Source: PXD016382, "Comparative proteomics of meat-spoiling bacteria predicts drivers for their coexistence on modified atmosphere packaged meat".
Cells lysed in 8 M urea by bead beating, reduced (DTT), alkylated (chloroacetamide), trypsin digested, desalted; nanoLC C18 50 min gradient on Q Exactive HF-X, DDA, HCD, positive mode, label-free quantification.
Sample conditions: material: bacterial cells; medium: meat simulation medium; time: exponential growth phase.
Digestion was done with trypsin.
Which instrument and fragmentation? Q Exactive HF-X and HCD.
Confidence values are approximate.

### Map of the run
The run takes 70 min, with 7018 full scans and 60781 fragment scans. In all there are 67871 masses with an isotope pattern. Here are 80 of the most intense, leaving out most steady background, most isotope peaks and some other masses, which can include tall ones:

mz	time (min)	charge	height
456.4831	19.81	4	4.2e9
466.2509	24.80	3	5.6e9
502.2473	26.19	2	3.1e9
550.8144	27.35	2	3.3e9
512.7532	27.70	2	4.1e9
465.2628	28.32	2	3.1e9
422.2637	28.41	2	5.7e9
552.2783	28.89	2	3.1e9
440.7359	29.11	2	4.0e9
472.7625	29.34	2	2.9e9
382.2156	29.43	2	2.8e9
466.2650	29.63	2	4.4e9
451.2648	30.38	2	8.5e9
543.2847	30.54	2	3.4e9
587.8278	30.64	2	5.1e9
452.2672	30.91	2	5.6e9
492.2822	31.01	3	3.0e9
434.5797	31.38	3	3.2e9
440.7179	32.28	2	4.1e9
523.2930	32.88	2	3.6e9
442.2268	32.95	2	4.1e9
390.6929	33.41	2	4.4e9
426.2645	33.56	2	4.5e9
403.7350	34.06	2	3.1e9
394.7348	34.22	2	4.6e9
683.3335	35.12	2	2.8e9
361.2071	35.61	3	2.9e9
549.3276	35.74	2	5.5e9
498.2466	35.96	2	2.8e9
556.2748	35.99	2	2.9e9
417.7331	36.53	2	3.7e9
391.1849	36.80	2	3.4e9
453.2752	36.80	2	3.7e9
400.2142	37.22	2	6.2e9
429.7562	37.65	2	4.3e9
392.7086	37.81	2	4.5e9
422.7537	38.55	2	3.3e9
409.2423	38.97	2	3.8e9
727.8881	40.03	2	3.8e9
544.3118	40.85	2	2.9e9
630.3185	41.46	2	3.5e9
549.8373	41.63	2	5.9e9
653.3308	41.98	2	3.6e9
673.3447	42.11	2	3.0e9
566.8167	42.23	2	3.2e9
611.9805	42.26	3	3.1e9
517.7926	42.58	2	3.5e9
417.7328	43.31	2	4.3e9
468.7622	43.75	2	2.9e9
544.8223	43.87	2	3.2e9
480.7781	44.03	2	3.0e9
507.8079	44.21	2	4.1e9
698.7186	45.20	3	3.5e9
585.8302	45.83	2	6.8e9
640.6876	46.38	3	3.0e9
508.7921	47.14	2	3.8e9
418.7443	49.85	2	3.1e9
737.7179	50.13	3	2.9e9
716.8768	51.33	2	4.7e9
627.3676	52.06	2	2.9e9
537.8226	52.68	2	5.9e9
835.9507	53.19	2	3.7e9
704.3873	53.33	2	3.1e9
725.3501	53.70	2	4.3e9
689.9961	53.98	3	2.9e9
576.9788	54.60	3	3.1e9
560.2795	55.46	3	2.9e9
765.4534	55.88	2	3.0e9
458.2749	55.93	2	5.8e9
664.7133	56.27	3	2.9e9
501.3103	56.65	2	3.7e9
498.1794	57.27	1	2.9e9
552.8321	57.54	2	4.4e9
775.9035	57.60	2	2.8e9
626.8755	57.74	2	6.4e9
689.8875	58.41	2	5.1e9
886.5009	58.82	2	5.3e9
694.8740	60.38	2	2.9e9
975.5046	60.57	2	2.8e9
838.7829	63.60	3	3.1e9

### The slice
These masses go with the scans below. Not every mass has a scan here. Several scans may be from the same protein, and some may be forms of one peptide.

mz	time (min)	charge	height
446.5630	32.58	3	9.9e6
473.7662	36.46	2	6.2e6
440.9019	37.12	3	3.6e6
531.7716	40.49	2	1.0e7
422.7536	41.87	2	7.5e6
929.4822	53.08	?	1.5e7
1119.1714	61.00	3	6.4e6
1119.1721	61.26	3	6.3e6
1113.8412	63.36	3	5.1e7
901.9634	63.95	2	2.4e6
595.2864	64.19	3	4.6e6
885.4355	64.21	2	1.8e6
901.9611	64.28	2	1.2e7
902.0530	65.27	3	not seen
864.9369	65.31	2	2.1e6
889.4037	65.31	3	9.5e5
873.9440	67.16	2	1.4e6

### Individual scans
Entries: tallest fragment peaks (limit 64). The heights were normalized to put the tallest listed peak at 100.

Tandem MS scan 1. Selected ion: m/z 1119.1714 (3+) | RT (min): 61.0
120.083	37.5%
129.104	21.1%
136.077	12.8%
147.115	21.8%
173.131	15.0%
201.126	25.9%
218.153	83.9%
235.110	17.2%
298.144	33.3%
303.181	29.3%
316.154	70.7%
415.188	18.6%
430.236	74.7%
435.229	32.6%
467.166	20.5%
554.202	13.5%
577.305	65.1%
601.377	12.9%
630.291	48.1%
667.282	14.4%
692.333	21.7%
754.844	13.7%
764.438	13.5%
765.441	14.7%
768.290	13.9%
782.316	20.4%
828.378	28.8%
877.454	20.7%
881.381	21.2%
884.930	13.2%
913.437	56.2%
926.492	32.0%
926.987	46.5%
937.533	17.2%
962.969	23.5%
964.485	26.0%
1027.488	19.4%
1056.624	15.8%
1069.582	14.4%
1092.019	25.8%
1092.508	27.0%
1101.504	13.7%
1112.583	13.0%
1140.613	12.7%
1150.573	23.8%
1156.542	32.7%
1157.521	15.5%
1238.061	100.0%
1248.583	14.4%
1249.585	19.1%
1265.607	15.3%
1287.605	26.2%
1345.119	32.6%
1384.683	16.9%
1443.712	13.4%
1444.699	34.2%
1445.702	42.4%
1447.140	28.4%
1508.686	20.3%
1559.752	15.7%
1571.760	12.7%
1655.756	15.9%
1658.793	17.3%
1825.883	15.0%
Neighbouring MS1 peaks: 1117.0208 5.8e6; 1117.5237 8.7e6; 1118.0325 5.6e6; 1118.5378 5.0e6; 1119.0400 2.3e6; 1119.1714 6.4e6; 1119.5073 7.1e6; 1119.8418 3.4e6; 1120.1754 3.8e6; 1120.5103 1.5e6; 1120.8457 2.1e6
Annotation: 147.12: y1, 218.15: y2, 430.24: y4, 577.31: y5, 692.33: y6, 877.45: y8, 964.49: y9, 1150.57: y10, 1265.61: y11, 1508.69: y13, 754.84: y13++, 1655.76: y14, 828.38: y14++, 884.93: y15++, 913.44: y16++, 962.97: y17++, 1027.49: y18++, 1092.02: y19++, 1156.54: y20++, 1238.06: y21++, 1287.61: y22++, 1345.12: y23++, 1447.14: y25++, 201.13: b2, 316.15: b3, 667.28: b6, 782.32: b7, 881.38: b8, 129.10: y1-H2O, 298.14: b3-H2O, 173.13: a2, 415.19: internal EEVG, 467.17: internal DFGM[Oxidation], 120.08: imm F, 136.08: imm Y
Top candidate: ISDFGM[Oxidation]DVYEEEVGLFNEDWSGKDFPDAK
Confidence: near certain, 99%
Protein: D-2-hydroxyacid dehydrogenase (KII88_01700, A0AB35FX83)

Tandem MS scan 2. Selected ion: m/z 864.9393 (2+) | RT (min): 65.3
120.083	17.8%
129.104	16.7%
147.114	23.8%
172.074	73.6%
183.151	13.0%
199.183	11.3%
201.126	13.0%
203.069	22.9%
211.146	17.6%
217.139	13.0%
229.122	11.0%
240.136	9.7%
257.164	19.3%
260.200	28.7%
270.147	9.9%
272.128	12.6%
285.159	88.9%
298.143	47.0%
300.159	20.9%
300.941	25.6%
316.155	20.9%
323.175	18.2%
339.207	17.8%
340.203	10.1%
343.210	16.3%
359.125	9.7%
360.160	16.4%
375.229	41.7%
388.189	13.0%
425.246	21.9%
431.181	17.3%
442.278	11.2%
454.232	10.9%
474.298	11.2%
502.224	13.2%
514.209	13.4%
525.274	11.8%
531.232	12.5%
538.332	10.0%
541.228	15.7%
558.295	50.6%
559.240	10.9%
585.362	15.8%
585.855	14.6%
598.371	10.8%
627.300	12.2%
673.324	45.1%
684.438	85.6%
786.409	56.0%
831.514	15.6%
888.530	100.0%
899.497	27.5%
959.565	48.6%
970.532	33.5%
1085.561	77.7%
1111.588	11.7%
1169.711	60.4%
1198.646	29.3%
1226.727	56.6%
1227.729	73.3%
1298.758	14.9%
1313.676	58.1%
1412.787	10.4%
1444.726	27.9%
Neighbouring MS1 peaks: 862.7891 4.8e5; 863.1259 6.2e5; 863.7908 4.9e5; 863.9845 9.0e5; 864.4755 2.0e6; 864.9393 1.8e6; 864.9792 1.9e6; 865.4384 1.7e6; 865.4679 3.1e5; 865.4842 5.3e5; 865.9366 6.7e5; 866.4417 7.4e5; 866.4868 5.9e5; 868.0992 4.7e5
Annotation: 147.11: y1, 388.19: y4, 558.30: y6, 673.32: y7, 786.41: y8, 899.50: y9, 970.53: y10, 1085.56: y11, 1198.65: y12, 1313.68: y13, 1444.73: y14, 172.07: b2, 285.16: b3, 531.23: b5, 129.10: y1-H2O, 257.16: a3, 298.14: internal LN[Ammonia-loss]S, 300.16: internal IDA, 360.16: internal LMD
Top candidate: GNLMDIDAIIDGLN[Ammonia-loss]SGK
Confidence: likely, 70%
Protein: D-2-hydroxyacid dehydrogenase (KII88_01700, A0AB35FX83), if the peptide is right

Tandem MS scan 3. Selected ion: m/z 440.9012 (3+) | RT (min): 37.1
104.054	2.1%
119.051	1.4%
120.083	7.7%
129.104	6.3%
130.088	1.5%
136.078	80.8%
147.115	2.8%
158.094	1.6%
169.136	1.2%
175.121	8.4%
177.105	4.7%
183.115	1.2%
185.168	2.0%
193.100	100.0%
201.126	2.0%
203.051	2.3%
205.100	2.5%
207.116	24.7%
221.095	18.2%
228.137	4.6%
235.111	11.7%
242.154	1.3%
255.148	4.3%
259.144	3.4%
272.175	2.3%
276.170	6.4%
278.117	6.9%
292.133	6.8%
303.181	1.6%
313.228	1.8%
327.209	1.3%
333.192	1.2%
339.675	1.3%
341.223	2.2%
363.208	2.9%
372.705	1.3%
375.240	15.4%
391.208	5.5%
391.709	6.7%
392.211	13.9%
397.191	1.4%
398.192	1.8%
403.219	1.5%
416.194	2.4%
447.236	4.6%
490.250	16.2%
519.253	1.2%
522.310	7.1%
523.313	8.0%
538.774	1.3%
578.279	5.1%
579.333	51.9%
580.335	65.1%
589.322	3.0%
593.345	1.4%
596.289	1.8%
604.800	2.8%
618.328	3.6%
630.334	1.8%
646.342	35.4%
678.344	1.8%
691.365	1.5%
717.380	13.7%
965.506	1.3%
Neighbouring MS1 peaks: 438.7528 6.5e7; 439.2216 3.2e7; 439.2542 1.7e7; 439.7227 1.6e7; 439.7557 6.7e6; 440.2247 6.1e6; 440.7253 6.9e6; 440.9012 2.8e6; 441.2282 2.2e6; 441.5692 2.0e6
Annotation: 175.12: y1, 333.19: y3, 447.24: y4, 578.28: y5, 691.37: y6, 630.33: b6, 158.09: y1-NH3, 363.21: b7-H2O++, 104.05: imm M
Top candidate: MKDGVVIMNASR
Confidence: very likely, 90%
Protein: D-2-hydroxyacid dehydrogenase (KII88_01700, A0AB35FX83)
Likely interfering peptide: YAGVSMPR (2+), giving 235.11: b2, 272.18: y2, 292.13: b3, 403.22: y3, 490.25: y4, 589.32: y5, 646.34: y6, 717.38: y7

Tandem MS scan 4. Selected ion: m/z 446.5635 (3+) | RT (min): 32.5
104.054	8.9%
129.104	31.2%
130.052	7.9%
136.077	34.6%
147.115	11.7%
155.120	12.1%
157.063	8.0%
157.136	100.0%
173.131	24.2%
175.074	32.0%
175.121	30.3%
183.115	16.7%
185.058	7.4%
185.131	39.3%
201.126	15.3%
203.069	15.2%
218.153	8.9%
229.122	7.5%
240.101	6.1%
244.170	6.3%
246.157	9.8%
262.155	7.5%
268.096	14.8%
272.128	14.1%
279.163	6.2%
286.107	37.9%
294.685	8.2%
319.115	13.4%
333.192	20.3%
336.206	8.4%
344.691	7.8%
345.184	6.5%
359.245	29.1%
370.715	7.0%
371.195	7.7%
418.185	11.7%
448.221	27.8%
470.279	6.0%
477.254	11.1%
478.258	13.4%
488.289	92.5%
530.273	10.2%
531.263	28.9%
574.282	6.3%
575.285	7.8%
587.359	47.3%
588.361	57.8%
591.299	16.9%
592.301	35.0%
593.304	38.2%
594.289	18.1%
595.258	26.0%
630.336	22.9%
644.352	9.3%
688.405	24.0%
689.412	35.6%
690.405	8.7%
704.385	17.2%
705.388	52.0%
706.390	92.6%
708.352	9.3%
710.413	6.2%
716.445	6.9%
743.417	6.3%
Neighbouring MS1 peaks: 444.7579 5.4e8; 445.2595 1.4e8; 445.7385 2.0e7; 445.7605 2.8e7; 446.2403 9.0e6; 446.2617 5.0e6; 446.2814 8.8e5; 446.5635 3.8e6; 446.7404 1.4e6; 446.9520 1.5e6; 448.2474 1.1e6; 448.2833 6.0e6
Compared with scan 3, the neutral mass is about 16.99 Da heavier. Recurring here: that scan's b6, y1 and y3. Shifted by that mass: that scan's y5 to 595.26.
Annotation: 175.12: y1, 262.16: y2, 333.19: y3, 448.22: y4, 595.26: y5, 531.26: b5, 630.34: b6, 743.42: b7, 104.05: imm M
Top candidate: MKDGVVIM[Oxidation]N[Deamidated]ASR
Confidence: very likely, 90%
Protein: D-2-hydroxyacid dehydrogenase (KII88_01700, A0AB35FX83)

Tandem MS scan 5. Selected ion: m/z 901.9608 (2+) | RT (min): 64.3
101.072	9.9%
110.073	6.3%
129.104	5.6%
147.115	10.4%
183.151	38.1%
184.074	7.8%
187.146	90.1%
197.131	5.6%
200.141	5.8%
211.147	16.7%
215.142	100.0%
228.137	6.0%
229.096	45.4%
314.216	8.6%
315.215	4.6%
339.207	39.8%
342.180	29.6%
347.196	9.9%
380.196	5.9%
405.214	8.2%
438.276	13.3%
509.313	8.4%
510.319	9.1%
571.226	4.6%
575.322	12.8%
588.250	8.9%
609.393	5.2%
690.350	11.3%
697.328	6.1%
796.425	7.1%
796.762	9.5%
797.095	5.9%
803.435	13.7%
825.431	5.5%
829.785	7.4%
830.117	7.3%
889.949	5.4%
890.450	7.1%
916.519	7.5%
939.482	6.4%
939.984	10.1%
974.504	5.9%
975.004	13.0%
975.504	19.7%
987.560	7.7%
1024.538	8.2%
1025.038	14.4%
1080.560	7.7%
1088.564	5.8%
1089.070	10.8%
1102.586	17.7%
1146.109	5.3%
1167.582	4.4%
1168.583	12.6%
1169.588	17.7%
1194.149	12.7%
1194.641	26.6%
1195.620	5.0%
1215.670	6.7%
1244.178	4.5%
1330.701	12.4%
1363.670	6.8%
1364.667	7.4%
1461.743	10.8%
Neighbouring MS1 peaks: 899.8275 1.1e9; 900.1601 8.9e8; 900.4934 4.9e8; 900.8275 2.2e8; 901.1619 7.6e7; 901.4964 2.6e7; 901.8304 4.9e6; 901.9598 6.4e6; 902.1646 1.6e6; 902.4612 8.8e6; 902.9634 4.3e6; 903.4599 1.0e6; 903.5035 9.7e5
Annotation: 147.12: y1, 405.21: y4, 575.32: y6, 690.35: y7, 803.44: y8, 916.52: y9, 987.56: y10, 1102.59: y11, 1215.67: y12, 1330.70: y13, 1461.74: y14, 229.10: b2, 342.18: b3, 588.25: b5, 129.10: y1-H2O, 571.23: b5-NH3
Top candidate: [Carbamidomethyl]-GNLMDIDAIIDGLNSGK
Confidence: toss-up, 60%
Protein: D-2-hydroxyacid dehydrogenase (KII88_01700, A0AB35FX83), if the peptide is right

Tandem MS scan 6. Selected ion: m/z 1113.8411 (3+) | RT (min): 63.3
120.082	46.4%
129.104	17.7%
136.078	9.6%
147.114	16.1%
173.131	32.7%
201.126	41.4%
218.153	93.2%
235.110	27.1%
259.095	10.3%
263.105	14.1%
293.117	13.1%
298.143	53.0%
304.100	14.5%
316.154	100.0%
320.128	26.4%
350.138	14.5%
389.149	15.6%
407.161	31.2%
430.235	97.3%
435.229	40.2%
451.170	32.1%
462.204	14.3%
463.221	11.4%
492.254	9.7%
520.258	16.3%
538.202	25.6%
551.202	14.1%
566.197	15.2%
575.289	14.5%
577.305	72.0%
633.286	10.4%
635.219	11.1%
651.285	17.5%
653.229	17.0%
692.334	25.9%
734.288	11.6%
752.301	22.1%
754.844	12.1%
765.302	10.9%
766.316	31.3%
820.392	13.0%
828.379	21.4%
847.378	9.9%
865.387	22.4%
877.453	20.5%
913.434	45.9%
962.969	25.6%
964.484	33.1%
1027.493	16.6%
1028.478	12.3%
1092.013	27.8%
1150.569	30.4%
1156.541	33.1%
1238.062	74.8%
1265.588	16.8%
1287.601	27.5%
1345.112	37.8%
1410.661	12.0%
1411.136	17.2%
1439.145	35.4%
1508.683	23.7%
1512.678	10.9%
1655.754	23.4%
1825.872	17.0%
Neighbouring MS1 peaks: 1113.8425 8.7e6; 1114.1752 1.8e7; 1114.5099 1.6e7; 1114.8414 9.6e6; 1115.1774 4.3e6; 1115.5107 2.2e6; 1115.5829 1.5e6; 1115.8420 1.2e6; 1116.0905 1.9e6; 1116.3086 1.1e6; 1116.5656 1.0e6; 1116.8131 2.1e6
Relative to scan 1, the neutral mass is about 15.99 Da lighter. Recurring here: that scan's y16++, y17++, y18++, y19++, y20++, y21++, y22++ and y23++. Shifted by that mass, divided by the ion's charge: that scan's b6 to 651.29, b7 to 766.32, b8 to 865.39, y25++ to 1439.15.
Annotation: 147.11: y1, 218.15: y2, 430.24: y4, 577.31: y5, 692.33: y6, 877.45: y8, 964.48: y9, 1150.57: y10, 1265.59: y11, 1508.68: y13, 754.84: y13++, 1655.75: y14, 828.38: y14++, 1825.87: y16, 913.43: y16++, 962.97: y17++, 1027.49: y18++, 1092.01: y19++, 1156.54: y20++, 1238.06: y21++, 1287.60: y22++, 1345.11: y23++, 1439.15: y25++, 1512.68: y26++, 201.13: b2, 316.15: b3, 463.22: b4, 651.29: b6, 766.32: b7, 865.39: b8, 129.10: y1-H2O, 298.14: b3-H2O, 847.38: b8-H2O, 173.13: a2, 435.23: a4, 235.11: internal DF-CO, 259.10: internal EE, 263.11: internal DF, 293.12: internal YE, 304.10: internal GMD, 320.13: internal DFG, 350.14: internal SDF, 389.15: internal DWS, 407.16: internal SDFG, 451.17: internal DFGM, 551.20: internal YEEE, 120.08: imm F, 136.08: imm Y
Top candidate: ISDFGMDVYEEEVGLFNEDWSGKDFPDAK
Confidence: near certain, 99%
Protein: D-2-hydroxyacid dehydrogenase (KII88_01700, A0AB35FX83)

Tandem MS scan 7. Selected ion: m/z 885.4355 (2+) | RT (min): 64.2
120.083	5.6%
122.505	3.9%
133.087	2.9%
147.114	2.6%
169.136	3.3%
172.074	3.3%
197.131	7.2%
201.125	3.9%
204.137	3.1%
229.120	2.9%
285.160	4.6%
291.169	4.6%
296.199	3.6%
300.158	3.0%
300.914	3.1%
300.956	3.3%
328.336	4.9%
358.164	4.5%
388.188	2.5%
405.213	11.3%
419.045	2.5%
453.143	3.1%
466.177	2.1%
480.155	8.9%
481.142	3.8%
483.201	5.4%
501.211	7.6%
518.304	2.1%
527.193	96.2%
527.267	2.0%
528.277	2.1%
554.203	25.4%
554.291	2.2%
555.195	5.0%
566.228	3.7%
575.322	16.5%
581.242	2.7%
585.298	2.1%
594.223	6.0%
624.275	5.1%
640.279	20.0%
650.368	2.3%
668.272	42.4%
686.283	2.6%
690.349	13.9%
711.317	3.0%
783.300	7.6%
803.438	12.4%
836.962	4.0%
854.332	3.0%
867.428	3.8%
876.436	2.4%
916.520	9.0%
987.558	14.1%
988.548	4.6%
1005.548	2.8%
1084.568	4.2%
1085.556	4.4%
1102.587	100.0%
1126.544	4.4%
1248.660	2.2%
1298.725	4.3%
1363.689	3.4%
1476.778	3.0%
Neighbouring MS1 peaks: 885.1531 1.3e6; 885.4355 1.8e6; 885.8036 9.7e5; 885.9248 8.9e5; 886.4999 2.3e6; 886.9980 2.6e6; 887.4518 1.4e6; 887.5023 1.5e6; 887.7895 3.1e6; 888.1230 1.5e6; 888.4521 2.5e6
Annotation: 147.11: y1, 204.14: y2, 291.17: y3, 405.21: y4, 518.30: y5, 575.32: y6, 690.35: y7, 803.44: y8, 916.52: y9, 987.56: y10, 1102.59: y11, 172.07: b2, 285.16: b3, 668.27: b6, 783.30: b7, 854.33: b8, 388.19: y4-NH3, 1084.57: y11-H2O, 1085.56: y11-NH3, 640.28: a6, 201.13: internal ID-CO, 229.12: internal ID, 300.16: internal IDA
Top candidate: GNLMDIDAIIDGLNSGK + an aluminium ion in place of three protons (+23.958 Da) (site open)
Confidence: very likely, 90%
Protein: D-2-hydroxyacid dehydrogenase (KII88_01700, A0AB35FX83)

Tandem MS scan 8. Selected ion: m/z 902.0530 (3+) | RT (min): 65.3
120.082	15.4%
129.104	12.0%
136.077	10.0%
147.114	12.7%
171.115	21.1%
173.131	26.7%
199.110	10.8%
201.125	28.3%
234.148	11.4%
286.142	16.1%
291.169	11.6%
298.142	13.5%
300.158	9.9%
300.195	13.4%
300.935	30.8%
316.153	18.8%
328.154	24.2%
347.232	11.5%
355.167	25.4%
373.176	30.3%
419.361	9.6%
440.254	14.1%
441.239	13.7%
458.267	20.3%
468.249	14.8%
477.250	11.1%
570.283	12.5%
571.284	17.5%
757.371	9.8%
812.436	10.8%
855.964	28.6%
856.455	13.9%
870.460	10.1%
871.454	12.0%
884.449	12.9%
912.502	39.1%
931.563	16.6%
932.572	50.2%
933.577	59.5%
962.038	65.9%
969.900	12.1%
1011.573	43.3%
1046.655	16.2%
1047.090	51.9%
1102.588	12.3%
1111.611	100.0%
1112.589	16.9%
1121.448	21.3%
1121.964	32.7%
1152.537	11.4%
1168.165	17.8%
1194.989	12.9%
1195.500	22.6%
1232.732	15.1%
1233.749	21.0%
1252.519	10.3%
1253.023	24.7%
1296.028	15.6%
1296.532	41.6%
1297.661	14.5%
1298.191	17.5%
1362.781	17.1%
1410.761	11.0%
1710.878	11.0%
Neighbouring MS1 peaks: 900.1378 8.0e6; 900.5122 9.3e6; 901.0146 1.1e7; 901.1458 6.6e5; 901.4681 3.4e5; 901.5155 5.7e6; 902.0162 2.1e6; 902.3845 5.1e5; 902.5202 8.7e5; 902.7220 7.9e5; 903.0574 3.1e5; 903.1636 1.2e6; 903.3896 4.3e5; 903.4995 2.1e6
Annotation: 147.11: y1, 291.17: y3, 477.25: y4, 1152.54: y10, 1194.99: y20++, 1252.52: y21++, 1296.03: y22++, 201.13: b2, 316.15: b3, 129.10: y1-H2O, 298.14: b3-H2O, 173.13: a2, 120.08: imm F, 136.08: imm Y, 1195.50: y20++ iso1, 1253.02: y21++ iso1, 1296.53: y22++ iso1
Top candidate: ISDFGMDVYEEEVGLFNEDWSGK plus a calcium ion in place of two protons (+37.947 Da), site not determined
Confidence: toss-up, 40%
Protein: D-2-hydroxyacid dehydrogenase (KII88_01700, A0AB35FX83), if the peptide is right

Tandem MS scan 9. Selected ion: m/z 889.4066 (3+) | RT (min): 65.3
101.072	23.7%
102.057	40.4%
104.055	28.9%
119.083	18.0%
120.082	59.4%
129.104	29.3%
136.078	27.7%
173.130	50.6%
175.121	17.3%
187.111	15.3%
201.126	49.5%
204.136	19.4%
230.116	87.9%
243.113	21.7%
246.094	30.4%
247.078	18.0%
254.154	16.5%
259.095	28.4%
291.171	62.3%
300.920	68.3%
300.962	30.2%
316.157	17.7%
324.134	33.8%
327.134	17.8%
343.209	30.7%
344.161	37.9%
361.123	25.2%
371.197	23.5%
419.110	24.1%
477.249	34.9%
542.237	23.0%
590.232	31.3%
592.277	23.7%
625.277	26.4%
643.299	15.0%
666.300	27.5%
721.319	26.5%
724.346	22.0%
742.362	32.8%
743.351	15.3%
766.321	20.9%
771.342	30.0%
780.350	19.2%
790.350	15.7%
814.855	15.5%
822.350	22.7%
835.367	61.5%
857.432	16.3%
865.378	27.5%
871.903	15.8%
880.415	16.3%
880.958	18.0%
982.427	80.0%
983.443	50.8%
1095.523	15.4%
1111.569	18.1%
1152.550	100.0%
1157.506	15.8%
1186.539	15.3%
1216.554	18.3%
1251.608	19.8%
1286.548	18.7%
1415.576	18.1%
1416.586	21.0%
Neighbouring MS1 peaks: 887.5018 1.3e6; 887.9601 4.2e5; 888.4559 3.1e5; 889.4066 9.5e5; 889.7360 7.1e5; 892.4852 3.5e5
Against scan 6, the neutral mass is about 673.30 Da lighter. Shared peaks include scan 6's b2, b3, b7 and b8. Shifted by that mass: scan 6's y11 to 592.28 (y5 here), y13 to 835.37 (y7 here), y16 to 1152.55 (y10 here).
Annotation: 204.14: y2, 291.17: y3, 477.25: y4, 592.28: y5, 721.32: y6, 835.37: y7, 982.43: y8, 1095.52: y9, 1152.55: y10, 1251.61: y11, 201.13: b2, 316.16: b3, 766.32: b7, 865.38: b8, 1157.51: b10, 1286.55: b11, 1415.58: b12, 129.10: y1-H2O, 187.11: y2-NH3, 173.13: a2, 102.06: imm E, 104.06: imm M, 120.08: imm F, 136.08: imm Y, 1416.59: b12 iso1
Top candidate: ISDFGMDVYEEEVGLFNEDWSGK
Confidence: near certain, 99%
Protein: D-2-hydroxyacid dehydrogenase (KII88_01700, A0AB35FX83)

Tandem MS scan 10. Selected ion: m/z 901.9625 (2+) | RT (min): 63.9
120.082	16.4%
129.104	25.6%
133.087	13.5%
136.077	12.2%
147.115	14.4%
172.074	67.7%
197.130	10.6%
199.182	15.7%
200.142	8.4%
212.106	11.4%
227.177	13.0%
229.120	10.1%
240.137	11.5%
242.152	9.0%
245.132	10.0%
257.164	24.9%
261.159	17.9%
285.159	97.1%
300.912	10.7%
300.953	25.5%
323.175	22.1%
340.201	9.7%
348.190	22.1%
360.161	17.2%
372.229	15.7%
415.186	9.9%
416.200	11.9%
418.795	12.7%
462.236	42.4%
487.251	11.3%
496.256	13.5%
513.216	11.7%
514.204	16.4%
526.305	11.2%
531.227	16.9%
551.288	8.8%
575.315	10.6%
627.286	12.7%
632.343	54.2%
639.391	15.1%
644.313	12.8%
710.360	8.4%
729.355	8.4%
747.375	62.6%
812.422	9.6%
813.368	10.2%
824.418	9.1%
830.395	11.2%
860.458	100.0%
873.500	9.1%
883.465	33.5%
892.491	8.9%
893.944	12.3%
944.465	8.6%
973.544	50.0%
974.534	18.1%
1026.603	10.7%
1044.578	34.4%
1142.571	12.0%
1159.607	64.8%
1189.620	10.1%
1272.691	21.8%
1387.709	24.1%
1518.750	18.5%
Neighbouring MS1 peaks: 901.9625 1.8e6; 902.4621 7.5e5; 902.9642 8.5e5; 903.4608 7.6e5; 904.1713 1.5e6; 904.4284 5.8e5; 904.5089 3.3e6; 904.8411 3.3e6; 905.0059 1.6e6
Annotation: nothing assigned
Top candidate: not identified

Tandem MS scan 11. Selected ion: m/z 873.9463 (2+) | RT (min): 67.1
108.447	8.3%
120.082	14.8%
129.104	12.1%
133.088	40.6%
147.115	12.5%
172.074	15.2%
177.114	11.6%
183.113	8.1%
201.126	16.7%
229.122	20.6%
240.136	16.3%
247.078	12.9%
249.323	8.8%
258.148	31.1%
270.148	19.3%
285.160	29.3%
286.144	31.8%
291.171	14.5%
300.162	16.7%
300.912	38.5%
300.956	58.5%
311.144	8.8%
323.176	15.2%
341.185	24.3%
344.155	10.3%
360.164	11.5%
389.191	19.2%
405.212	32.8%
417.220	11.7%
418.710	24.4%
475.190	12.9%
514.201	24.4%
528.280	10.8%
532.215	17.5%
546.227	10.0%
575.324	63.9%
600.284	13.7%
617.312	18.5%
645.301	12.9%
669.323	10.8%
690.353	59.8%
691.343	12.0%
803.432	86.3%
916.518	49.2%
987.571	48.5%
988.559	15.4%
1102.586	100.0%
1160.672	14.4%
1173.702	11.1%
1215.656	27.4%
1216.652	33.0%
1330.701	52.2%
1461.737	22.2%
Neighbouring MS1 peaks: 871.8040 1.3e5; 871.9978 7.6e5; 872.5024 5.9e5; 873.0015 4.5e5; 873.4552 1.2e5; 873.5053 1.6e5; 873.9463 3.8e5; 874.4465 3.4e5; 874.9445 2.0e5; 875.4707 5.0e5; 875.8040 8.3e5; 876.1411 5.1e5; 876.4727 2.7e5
Relative to scan 7, the neutral mass is about 22.98 Da lighter. Recurring here: that scan's y3, y4, y6, y7, y8, y9, y10 and y11. Moved by the same mass: that scan's b6 to 645.30.
Annotation: 147.12: y1, 291.17: y3, 405.21: y4, 575.32: y6, 690.35: y7, 803.43: y8, 916.52: y9, 987.57: y10, 1102.59: y11, 1215.66: y12, 1330.70: y13, 1461.74: y14, 286.14: b3, 532.22: b5, 645.30: b6, 129.10: y1-H2O, 514.20: b5-H2O, 258.15: a3, 201.13: internal N[Deamidated]L-CO, 229.12: internal N[Deamidated]L, 247.08: internal MD, 285.16: internal GLN, 300.16: internal IDA, 360.16: internal N[Deamidated]LM, 475.19: internal N[Deamidated]LMD, 1216.65: y12 iso1
Top candidate: GN[Deamidated]LMDIDAIIDGLNSGK
Confidence: likely, 75%
Protein: D-2-hydroxyacid dehydrogenase (KII88_01700, A0AB35FX83), if the peptide is right

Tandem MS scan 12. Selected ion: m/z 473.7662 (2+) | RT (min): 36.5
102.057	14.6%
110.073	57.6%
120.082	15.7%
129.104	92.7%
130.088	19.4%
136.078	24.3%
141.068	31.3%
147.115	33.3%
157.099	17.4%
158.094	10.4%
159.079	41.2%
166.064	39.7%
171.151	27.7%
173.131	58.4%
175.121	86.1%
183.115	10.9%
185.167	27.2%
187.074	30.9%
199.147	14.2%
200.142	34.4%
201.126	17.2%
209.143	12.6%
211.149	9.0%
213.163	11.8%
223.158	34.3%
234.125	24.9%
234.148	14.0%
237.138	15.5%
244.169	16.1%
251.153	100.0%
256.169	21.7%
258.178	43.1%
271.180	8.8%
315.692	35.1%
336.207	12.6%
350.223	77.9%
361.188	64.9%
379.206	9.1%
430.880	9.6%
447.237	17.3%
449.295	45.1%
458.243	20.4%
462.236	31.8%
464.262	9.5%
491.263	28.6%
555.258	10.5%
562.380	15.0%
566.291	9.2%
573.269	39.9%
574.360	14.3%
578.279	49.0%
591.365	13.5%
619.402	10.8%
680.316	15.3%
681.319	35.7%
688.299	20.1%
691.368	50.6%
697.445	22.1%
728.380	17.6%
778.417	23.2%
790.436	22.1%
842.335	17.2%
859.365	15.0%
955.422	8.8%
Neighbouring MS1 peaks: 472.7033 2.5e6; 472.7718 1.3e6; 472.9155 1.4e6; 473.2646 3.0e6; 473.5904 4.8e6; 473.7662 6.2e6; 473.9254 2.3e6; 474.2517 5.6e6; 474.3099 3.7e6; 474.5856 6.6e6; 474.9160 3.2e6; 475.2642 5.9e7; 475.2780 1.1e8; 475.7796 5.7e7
Compared with scan 3, the neutral mass is about 374.16 Da lighter. Recurring here: that scan's y1, y4, y5 and y6. Moved by the same mass: that scan's b6 to 256.17 (b3 here).
Annotation: 175.12: y1, 447.24: y4, 578.28: y5, 691.37: y6, 790.44: y7, 157.10: b2, 256.17: b3, 158.09: y1-NH3, 129.10: a2
Top candidate: GVVIMNASR
Confidence: near certain, 99%
Protein: D-2-hydroxyacid dehydrogenase (KII88_01700, A0AB35FX83)

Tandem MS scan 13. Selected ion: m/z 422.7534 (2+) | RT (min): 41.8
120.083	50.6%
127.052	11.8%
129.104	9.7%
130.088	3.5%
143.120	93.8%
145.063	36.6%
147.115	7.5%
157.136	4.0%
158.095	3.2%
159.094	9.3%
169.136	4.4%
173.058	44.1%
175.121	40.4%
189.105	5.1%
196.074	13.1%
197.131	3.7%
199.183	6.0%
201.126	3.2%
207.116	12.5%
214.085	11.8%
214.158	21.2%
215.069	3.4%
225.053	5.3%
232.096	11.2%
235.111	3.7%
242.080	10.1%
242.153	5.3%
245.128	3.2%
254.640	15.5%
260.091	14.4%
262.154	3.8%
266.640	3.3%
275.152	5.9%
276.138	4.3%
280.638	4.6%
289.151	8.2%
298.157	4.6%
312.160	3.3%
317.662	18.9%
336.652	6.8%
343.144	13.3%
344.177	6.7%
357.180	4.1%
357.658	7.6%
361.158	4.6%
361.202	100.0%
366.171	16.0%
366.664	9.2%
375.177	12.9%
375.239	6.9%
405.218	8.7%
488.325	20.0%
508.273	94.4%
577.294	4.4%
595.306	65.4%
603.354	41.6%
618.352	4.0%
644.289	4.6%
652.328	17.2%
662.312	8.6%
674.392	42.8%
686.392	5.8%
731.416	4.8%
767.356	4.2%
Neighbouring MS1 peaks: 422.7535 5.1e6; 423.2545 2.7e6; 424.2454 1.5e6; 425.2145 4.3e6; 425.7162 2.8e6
Annotation: 175.12: y1, 262.15: y2, 375.24: y3, 488.33: y4, 603.35: y5, 674.39: y6, 242.15: b2, 357.18: b3, 158.10: y1-NH3, 245.13: y2-NH3, 143.12: a1, 214.16: a2
Top candidate: [Carbamidomethyl]-IADLISR
Confidence: likely, 70%
Protein: D-2-hydroxyacid dehydrogenase (KII88_01700, A0AB35FX83), if the peptide is right

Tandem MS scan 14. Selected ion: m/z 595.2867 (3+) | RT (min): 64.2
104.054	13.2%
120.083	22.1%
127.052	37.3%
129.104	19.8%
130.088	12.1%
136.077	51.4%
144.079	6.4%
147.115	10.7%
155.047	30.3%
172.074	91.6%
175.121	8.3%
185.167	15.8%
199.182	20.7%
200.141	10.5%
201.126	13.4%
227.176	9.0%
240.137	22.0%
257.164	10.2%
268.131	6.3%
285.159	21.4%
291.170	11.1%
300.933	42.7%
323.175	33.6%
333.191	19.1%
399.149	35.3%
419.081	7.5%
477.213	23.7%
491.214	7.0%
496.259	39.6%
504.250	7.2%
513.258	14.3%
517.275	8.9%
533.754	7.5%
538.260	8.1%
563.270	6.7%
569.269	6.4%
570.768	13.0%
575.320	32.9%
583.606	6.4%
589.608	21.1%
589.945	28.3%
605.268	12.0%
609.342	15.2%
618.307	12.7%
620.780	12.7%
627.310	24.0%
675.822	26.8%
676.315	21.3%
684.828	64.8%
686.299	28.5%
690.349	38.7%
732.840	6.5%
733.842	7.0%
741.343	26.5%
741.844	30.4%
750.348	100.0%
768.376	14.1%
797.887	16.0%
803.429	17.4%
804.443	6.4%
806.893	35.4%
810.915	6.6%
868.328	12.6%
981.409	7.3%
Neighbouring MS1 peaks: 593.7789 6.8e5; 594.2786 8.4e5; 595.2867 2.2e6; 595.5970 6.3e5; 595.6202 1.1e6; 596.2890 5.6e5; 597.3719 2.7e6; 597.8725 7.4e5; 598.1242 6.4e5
Against scan 7, the neutral mass is about 13.98 Da heavier. The peaks in common include scan 7's b2, b3, y1, y3, y6, y7 and y8. Shifted by that mass: that scan's b8 to 868.33.
Annotation: 147.12: y1, 291.17: y3, 575.32: y6, 690.35: y7, 803.43: y8, 570.77: y11++, 627.31: y12++, 684.83: y13++, 750.35: y14++, 806.89: y15++, 538.26: y15+++, 172.07: b2, 285.16: b3, 868.33: b8, 981.41: b9, 129.10: y1-H2O, 130.09: y1-NH3, 618.31: y12-H2O++, 675.82: y13-H2O++, 676.32: y13-NH3++, 741.34: y14-H2O++, 797.89: y15-H2O++, 155.05: b2-NH3, 268.13: b3-NH3, 144.08: a2, 257.16: a3, 589.61: prec-NH3+++, 199.18: internal II-CO, 227.18: internal II, 104.05: imm M, 589.95: prec-NH3+++ iso1, 741.84: y14-H2O++ iso1
Top candidate: GNLMDIDAIIDGLNSGK with a calcium ion in place of two protons (+37.947 Da); the site is not settled
Confidence: very likely, 90%
Protein: D-2-hydroxyacid dehydrogenase (KII88_01700, A0AB35FX83)

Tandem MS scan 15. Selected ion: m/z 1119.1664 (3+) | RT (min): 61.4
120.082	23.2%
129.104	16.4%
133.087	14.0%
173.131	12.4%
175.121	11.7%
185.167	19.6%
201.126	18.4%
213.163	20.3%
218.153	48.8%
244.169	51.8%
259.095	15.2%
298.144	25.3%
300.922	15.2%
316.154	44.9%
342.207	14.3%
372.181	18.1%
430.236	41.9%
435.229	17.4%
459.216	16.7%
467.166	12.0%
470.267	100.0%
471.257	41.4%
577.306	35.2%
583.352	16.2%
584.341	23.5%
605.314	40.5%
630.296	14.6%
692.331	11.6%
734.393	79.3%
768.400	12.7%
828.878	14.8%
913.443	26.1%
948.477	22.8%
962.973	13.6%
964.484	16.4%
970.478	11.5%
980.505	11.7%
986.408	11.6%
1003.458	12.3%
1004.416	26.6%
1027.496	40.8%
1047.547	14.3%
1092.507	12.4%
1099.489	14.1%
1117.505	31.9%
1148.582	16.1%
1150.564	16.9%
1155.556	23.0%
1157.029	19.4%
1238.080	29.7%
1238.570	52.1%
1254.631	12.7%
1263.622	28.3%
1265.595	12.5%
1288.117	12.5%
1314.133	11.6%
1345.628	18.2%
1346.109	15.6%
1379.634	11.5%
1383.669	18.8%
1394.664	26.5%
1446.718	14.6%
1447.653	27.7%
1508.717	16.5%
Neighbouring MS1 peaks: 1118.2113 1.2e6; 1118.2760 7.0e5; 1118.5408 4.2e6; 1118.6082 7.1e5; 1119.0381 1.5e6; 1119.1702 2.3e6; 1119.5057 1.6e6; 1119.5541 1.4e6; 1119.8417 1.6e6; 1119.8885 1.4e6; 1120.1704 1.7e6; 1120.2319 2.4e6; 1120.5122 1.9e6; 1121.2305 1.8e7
Same precursor as scan 1 and at about the same time. Shared peaks include that scan's y6, y9, y10, y11, y16++, y17++, y18++ and y21++.
Annotation: 218.15: y2, 430.24: y4, 577.31: y5, 692.33: y6, 964.48: y9, 1150.56: y10, 1265.60: y11, 913.44: y16++, 962.97: y17++, 1027.50: y18++, 1238.08: y21++, 201.13: b2, 316.15: b3, 129.10: y1-H2O, 298.14: b3-H2O, 173.13: a2, 467.17: internal DFGM[Oxidation], 120.08: imm F
Top candidate: ISDFGM[Oxidation]DVYEEEVGLFNEDWSGKDFPDAK
Confidence: very likely, 90%
Protein: D-2-hydroxyacid dehydrogenase (KII88_01700, A0AB35FX83)

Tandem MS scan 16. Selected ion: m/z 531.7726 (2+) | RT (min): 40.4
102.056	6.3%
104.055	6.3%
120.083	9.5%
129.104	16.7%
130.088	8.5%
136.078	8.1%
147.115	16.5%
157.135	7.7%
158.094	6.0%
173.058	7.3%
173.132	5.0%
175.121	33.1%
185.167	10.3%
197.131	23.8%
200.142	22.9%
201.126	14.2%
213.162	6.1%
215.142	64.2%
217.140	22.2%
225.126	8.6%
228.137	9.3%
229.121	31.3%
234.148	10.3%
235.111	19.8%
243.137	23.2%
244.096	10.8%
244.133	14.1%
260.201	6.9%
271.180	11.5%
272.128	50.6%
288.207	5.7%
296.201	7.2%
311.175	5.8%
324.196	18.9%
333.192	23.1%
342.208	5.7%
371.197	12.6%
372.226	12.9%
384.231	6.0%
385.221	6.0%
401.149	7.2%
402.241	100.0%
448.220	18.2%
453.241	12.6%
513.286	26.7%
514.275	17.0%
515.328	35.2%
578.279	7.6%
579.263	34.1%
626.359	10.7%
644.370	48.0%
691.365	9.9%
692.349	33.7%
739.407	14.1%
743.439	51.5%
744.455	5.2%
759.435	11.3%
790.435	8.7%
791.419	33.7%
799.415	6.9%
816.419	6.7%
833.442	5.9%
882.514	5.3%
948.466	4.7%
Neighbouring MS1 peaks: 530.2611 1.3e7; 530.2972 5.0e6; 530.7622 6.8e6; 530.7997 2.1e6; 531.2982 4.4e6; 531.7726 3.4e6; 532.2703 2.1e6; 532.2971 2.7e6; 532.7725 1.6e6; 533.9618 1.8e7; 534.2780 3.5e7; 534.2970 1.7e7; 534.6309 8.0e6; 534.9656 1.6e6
Relative to scan 4, this peptide measures about 275.14 Da lighter. The peaks in common include that scan's y1, y3 and y4.
Annotation: 175.12: y1, 333.19: y3, 448.22: y4, 579.26: y5, 692.35: y6, 791.42: y7, 173.06: b2, 272.13: b3, 371.20: b4, 158.09: y1-NH3, 244.13: a3, 104.06: imm M
Top candidate: DGVVIMN[Deamidated]ASR
Confidence: near certain, 99%
Protein: D-2-hydroxyacid dehydrogenase (KII88_01700, A0AB35FX83)

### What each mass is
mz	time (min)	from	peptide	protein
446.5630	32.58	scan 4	MKDGVVIM[Oxidation]N[Deamidated]ASR	D-2-hydroxyacid dehydrogenase (A0AB35FX83)
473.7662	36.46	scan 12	GVVIMNASR	D-2-hydroxyacid dehydrogenase (A0AB35FX83)
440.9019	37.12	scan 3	MKDGVVIMNASR	D-2-hydroxyacid dehydrogenase (A0AB35FX83)
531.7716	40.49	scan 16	DGVVIMN[Deamidated]ASR	D-2-hydroxyacid dehydrogenase (A0AB35FX83)
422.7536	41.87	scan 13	[Carbamidomethyl]-IADLISR (uncertain)	D-2-hydroxyacid dehydrogenase (A0AB35FX83), if the peptide is right
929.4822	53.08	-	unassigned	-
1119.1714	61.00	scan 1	ISDFGM[Oxidation]DVYEEEVGLFNEDWSGKDFPDAK	D-2-hydroxyacid dehydrogenase (A0AB35FX83)
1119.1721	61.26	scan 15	ISDFGM[Oxidation]DVYEEEVGLFNEDWSGKDFPDAK	D-2-hydroxyacid dehydrogenase (A0AB35FX83)
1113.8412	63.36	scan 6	ISDFGMDVYEEEVGLFNEDWSGKDFPDAK	D-2-hydroxyacid dehydrogenase (A0AB35FX83)
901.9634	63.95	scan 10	unassigned	-
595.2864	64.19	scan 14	GNLMDIDAIIDGLNSGK with a calcium ion in place of two protons (+37.947 Da) (unlocalised)	D-2-hydroxyacid dehydrogenase (A0AB35FX83)
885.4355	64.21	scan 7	GNLMDIDAIIDGLNSGK plus an aluminium ion in place of three protons (+23.958 Da), site not determined	D-2-hydroxyacid dehydrogenase (A0AB35FX83)
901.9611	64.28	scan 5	[Carbamidomethyl]-GNLMDIDAIIDGLNSGK (uncertain)	D-2-hydroxyacid dehydrogenase (A0AB35FX83), if the peptide is right
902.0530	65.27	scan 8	ISDFGMDVYEEEVGLFNEDWSGK, carrying a calcium ion in place of two protons (+37.947 Da) at an undetermined site (only a guess)	D-2-hydroxyacid dehydrogenase (A0AB35FX83), if the peptide is right
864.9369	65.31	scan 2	GNLMDIDAIIDGLN[Ammonia-loss]SGK (uncertain)	D-2-hydroxyacid dehydrogenase (A0AB35FX83), if the peptide is right
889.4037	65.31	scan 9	ISDFGMDVYEEEVGLFNEDWSGK	D-2-hydroxyacid dehydrogenase (A0AB35FX83)
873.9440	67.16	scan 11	GN[Deamidated]LMDIDAIIDGLNSGK (uncertain)	D-2-hydroxyacid dehydrogenase (A0AB35FX83), if the peptide is right

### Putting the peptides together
- Scans 1, 3, 4, 6, 7, 9, 12, 14, 15 and 16: 6 peptides of D-2-hydroxyacid dehydrogenase (KII88_01700, A0AB35FX83). These scans cover residues 224-281 of its 331 residues. Scans 2, 5, 8, 11 and 13 may belong here too.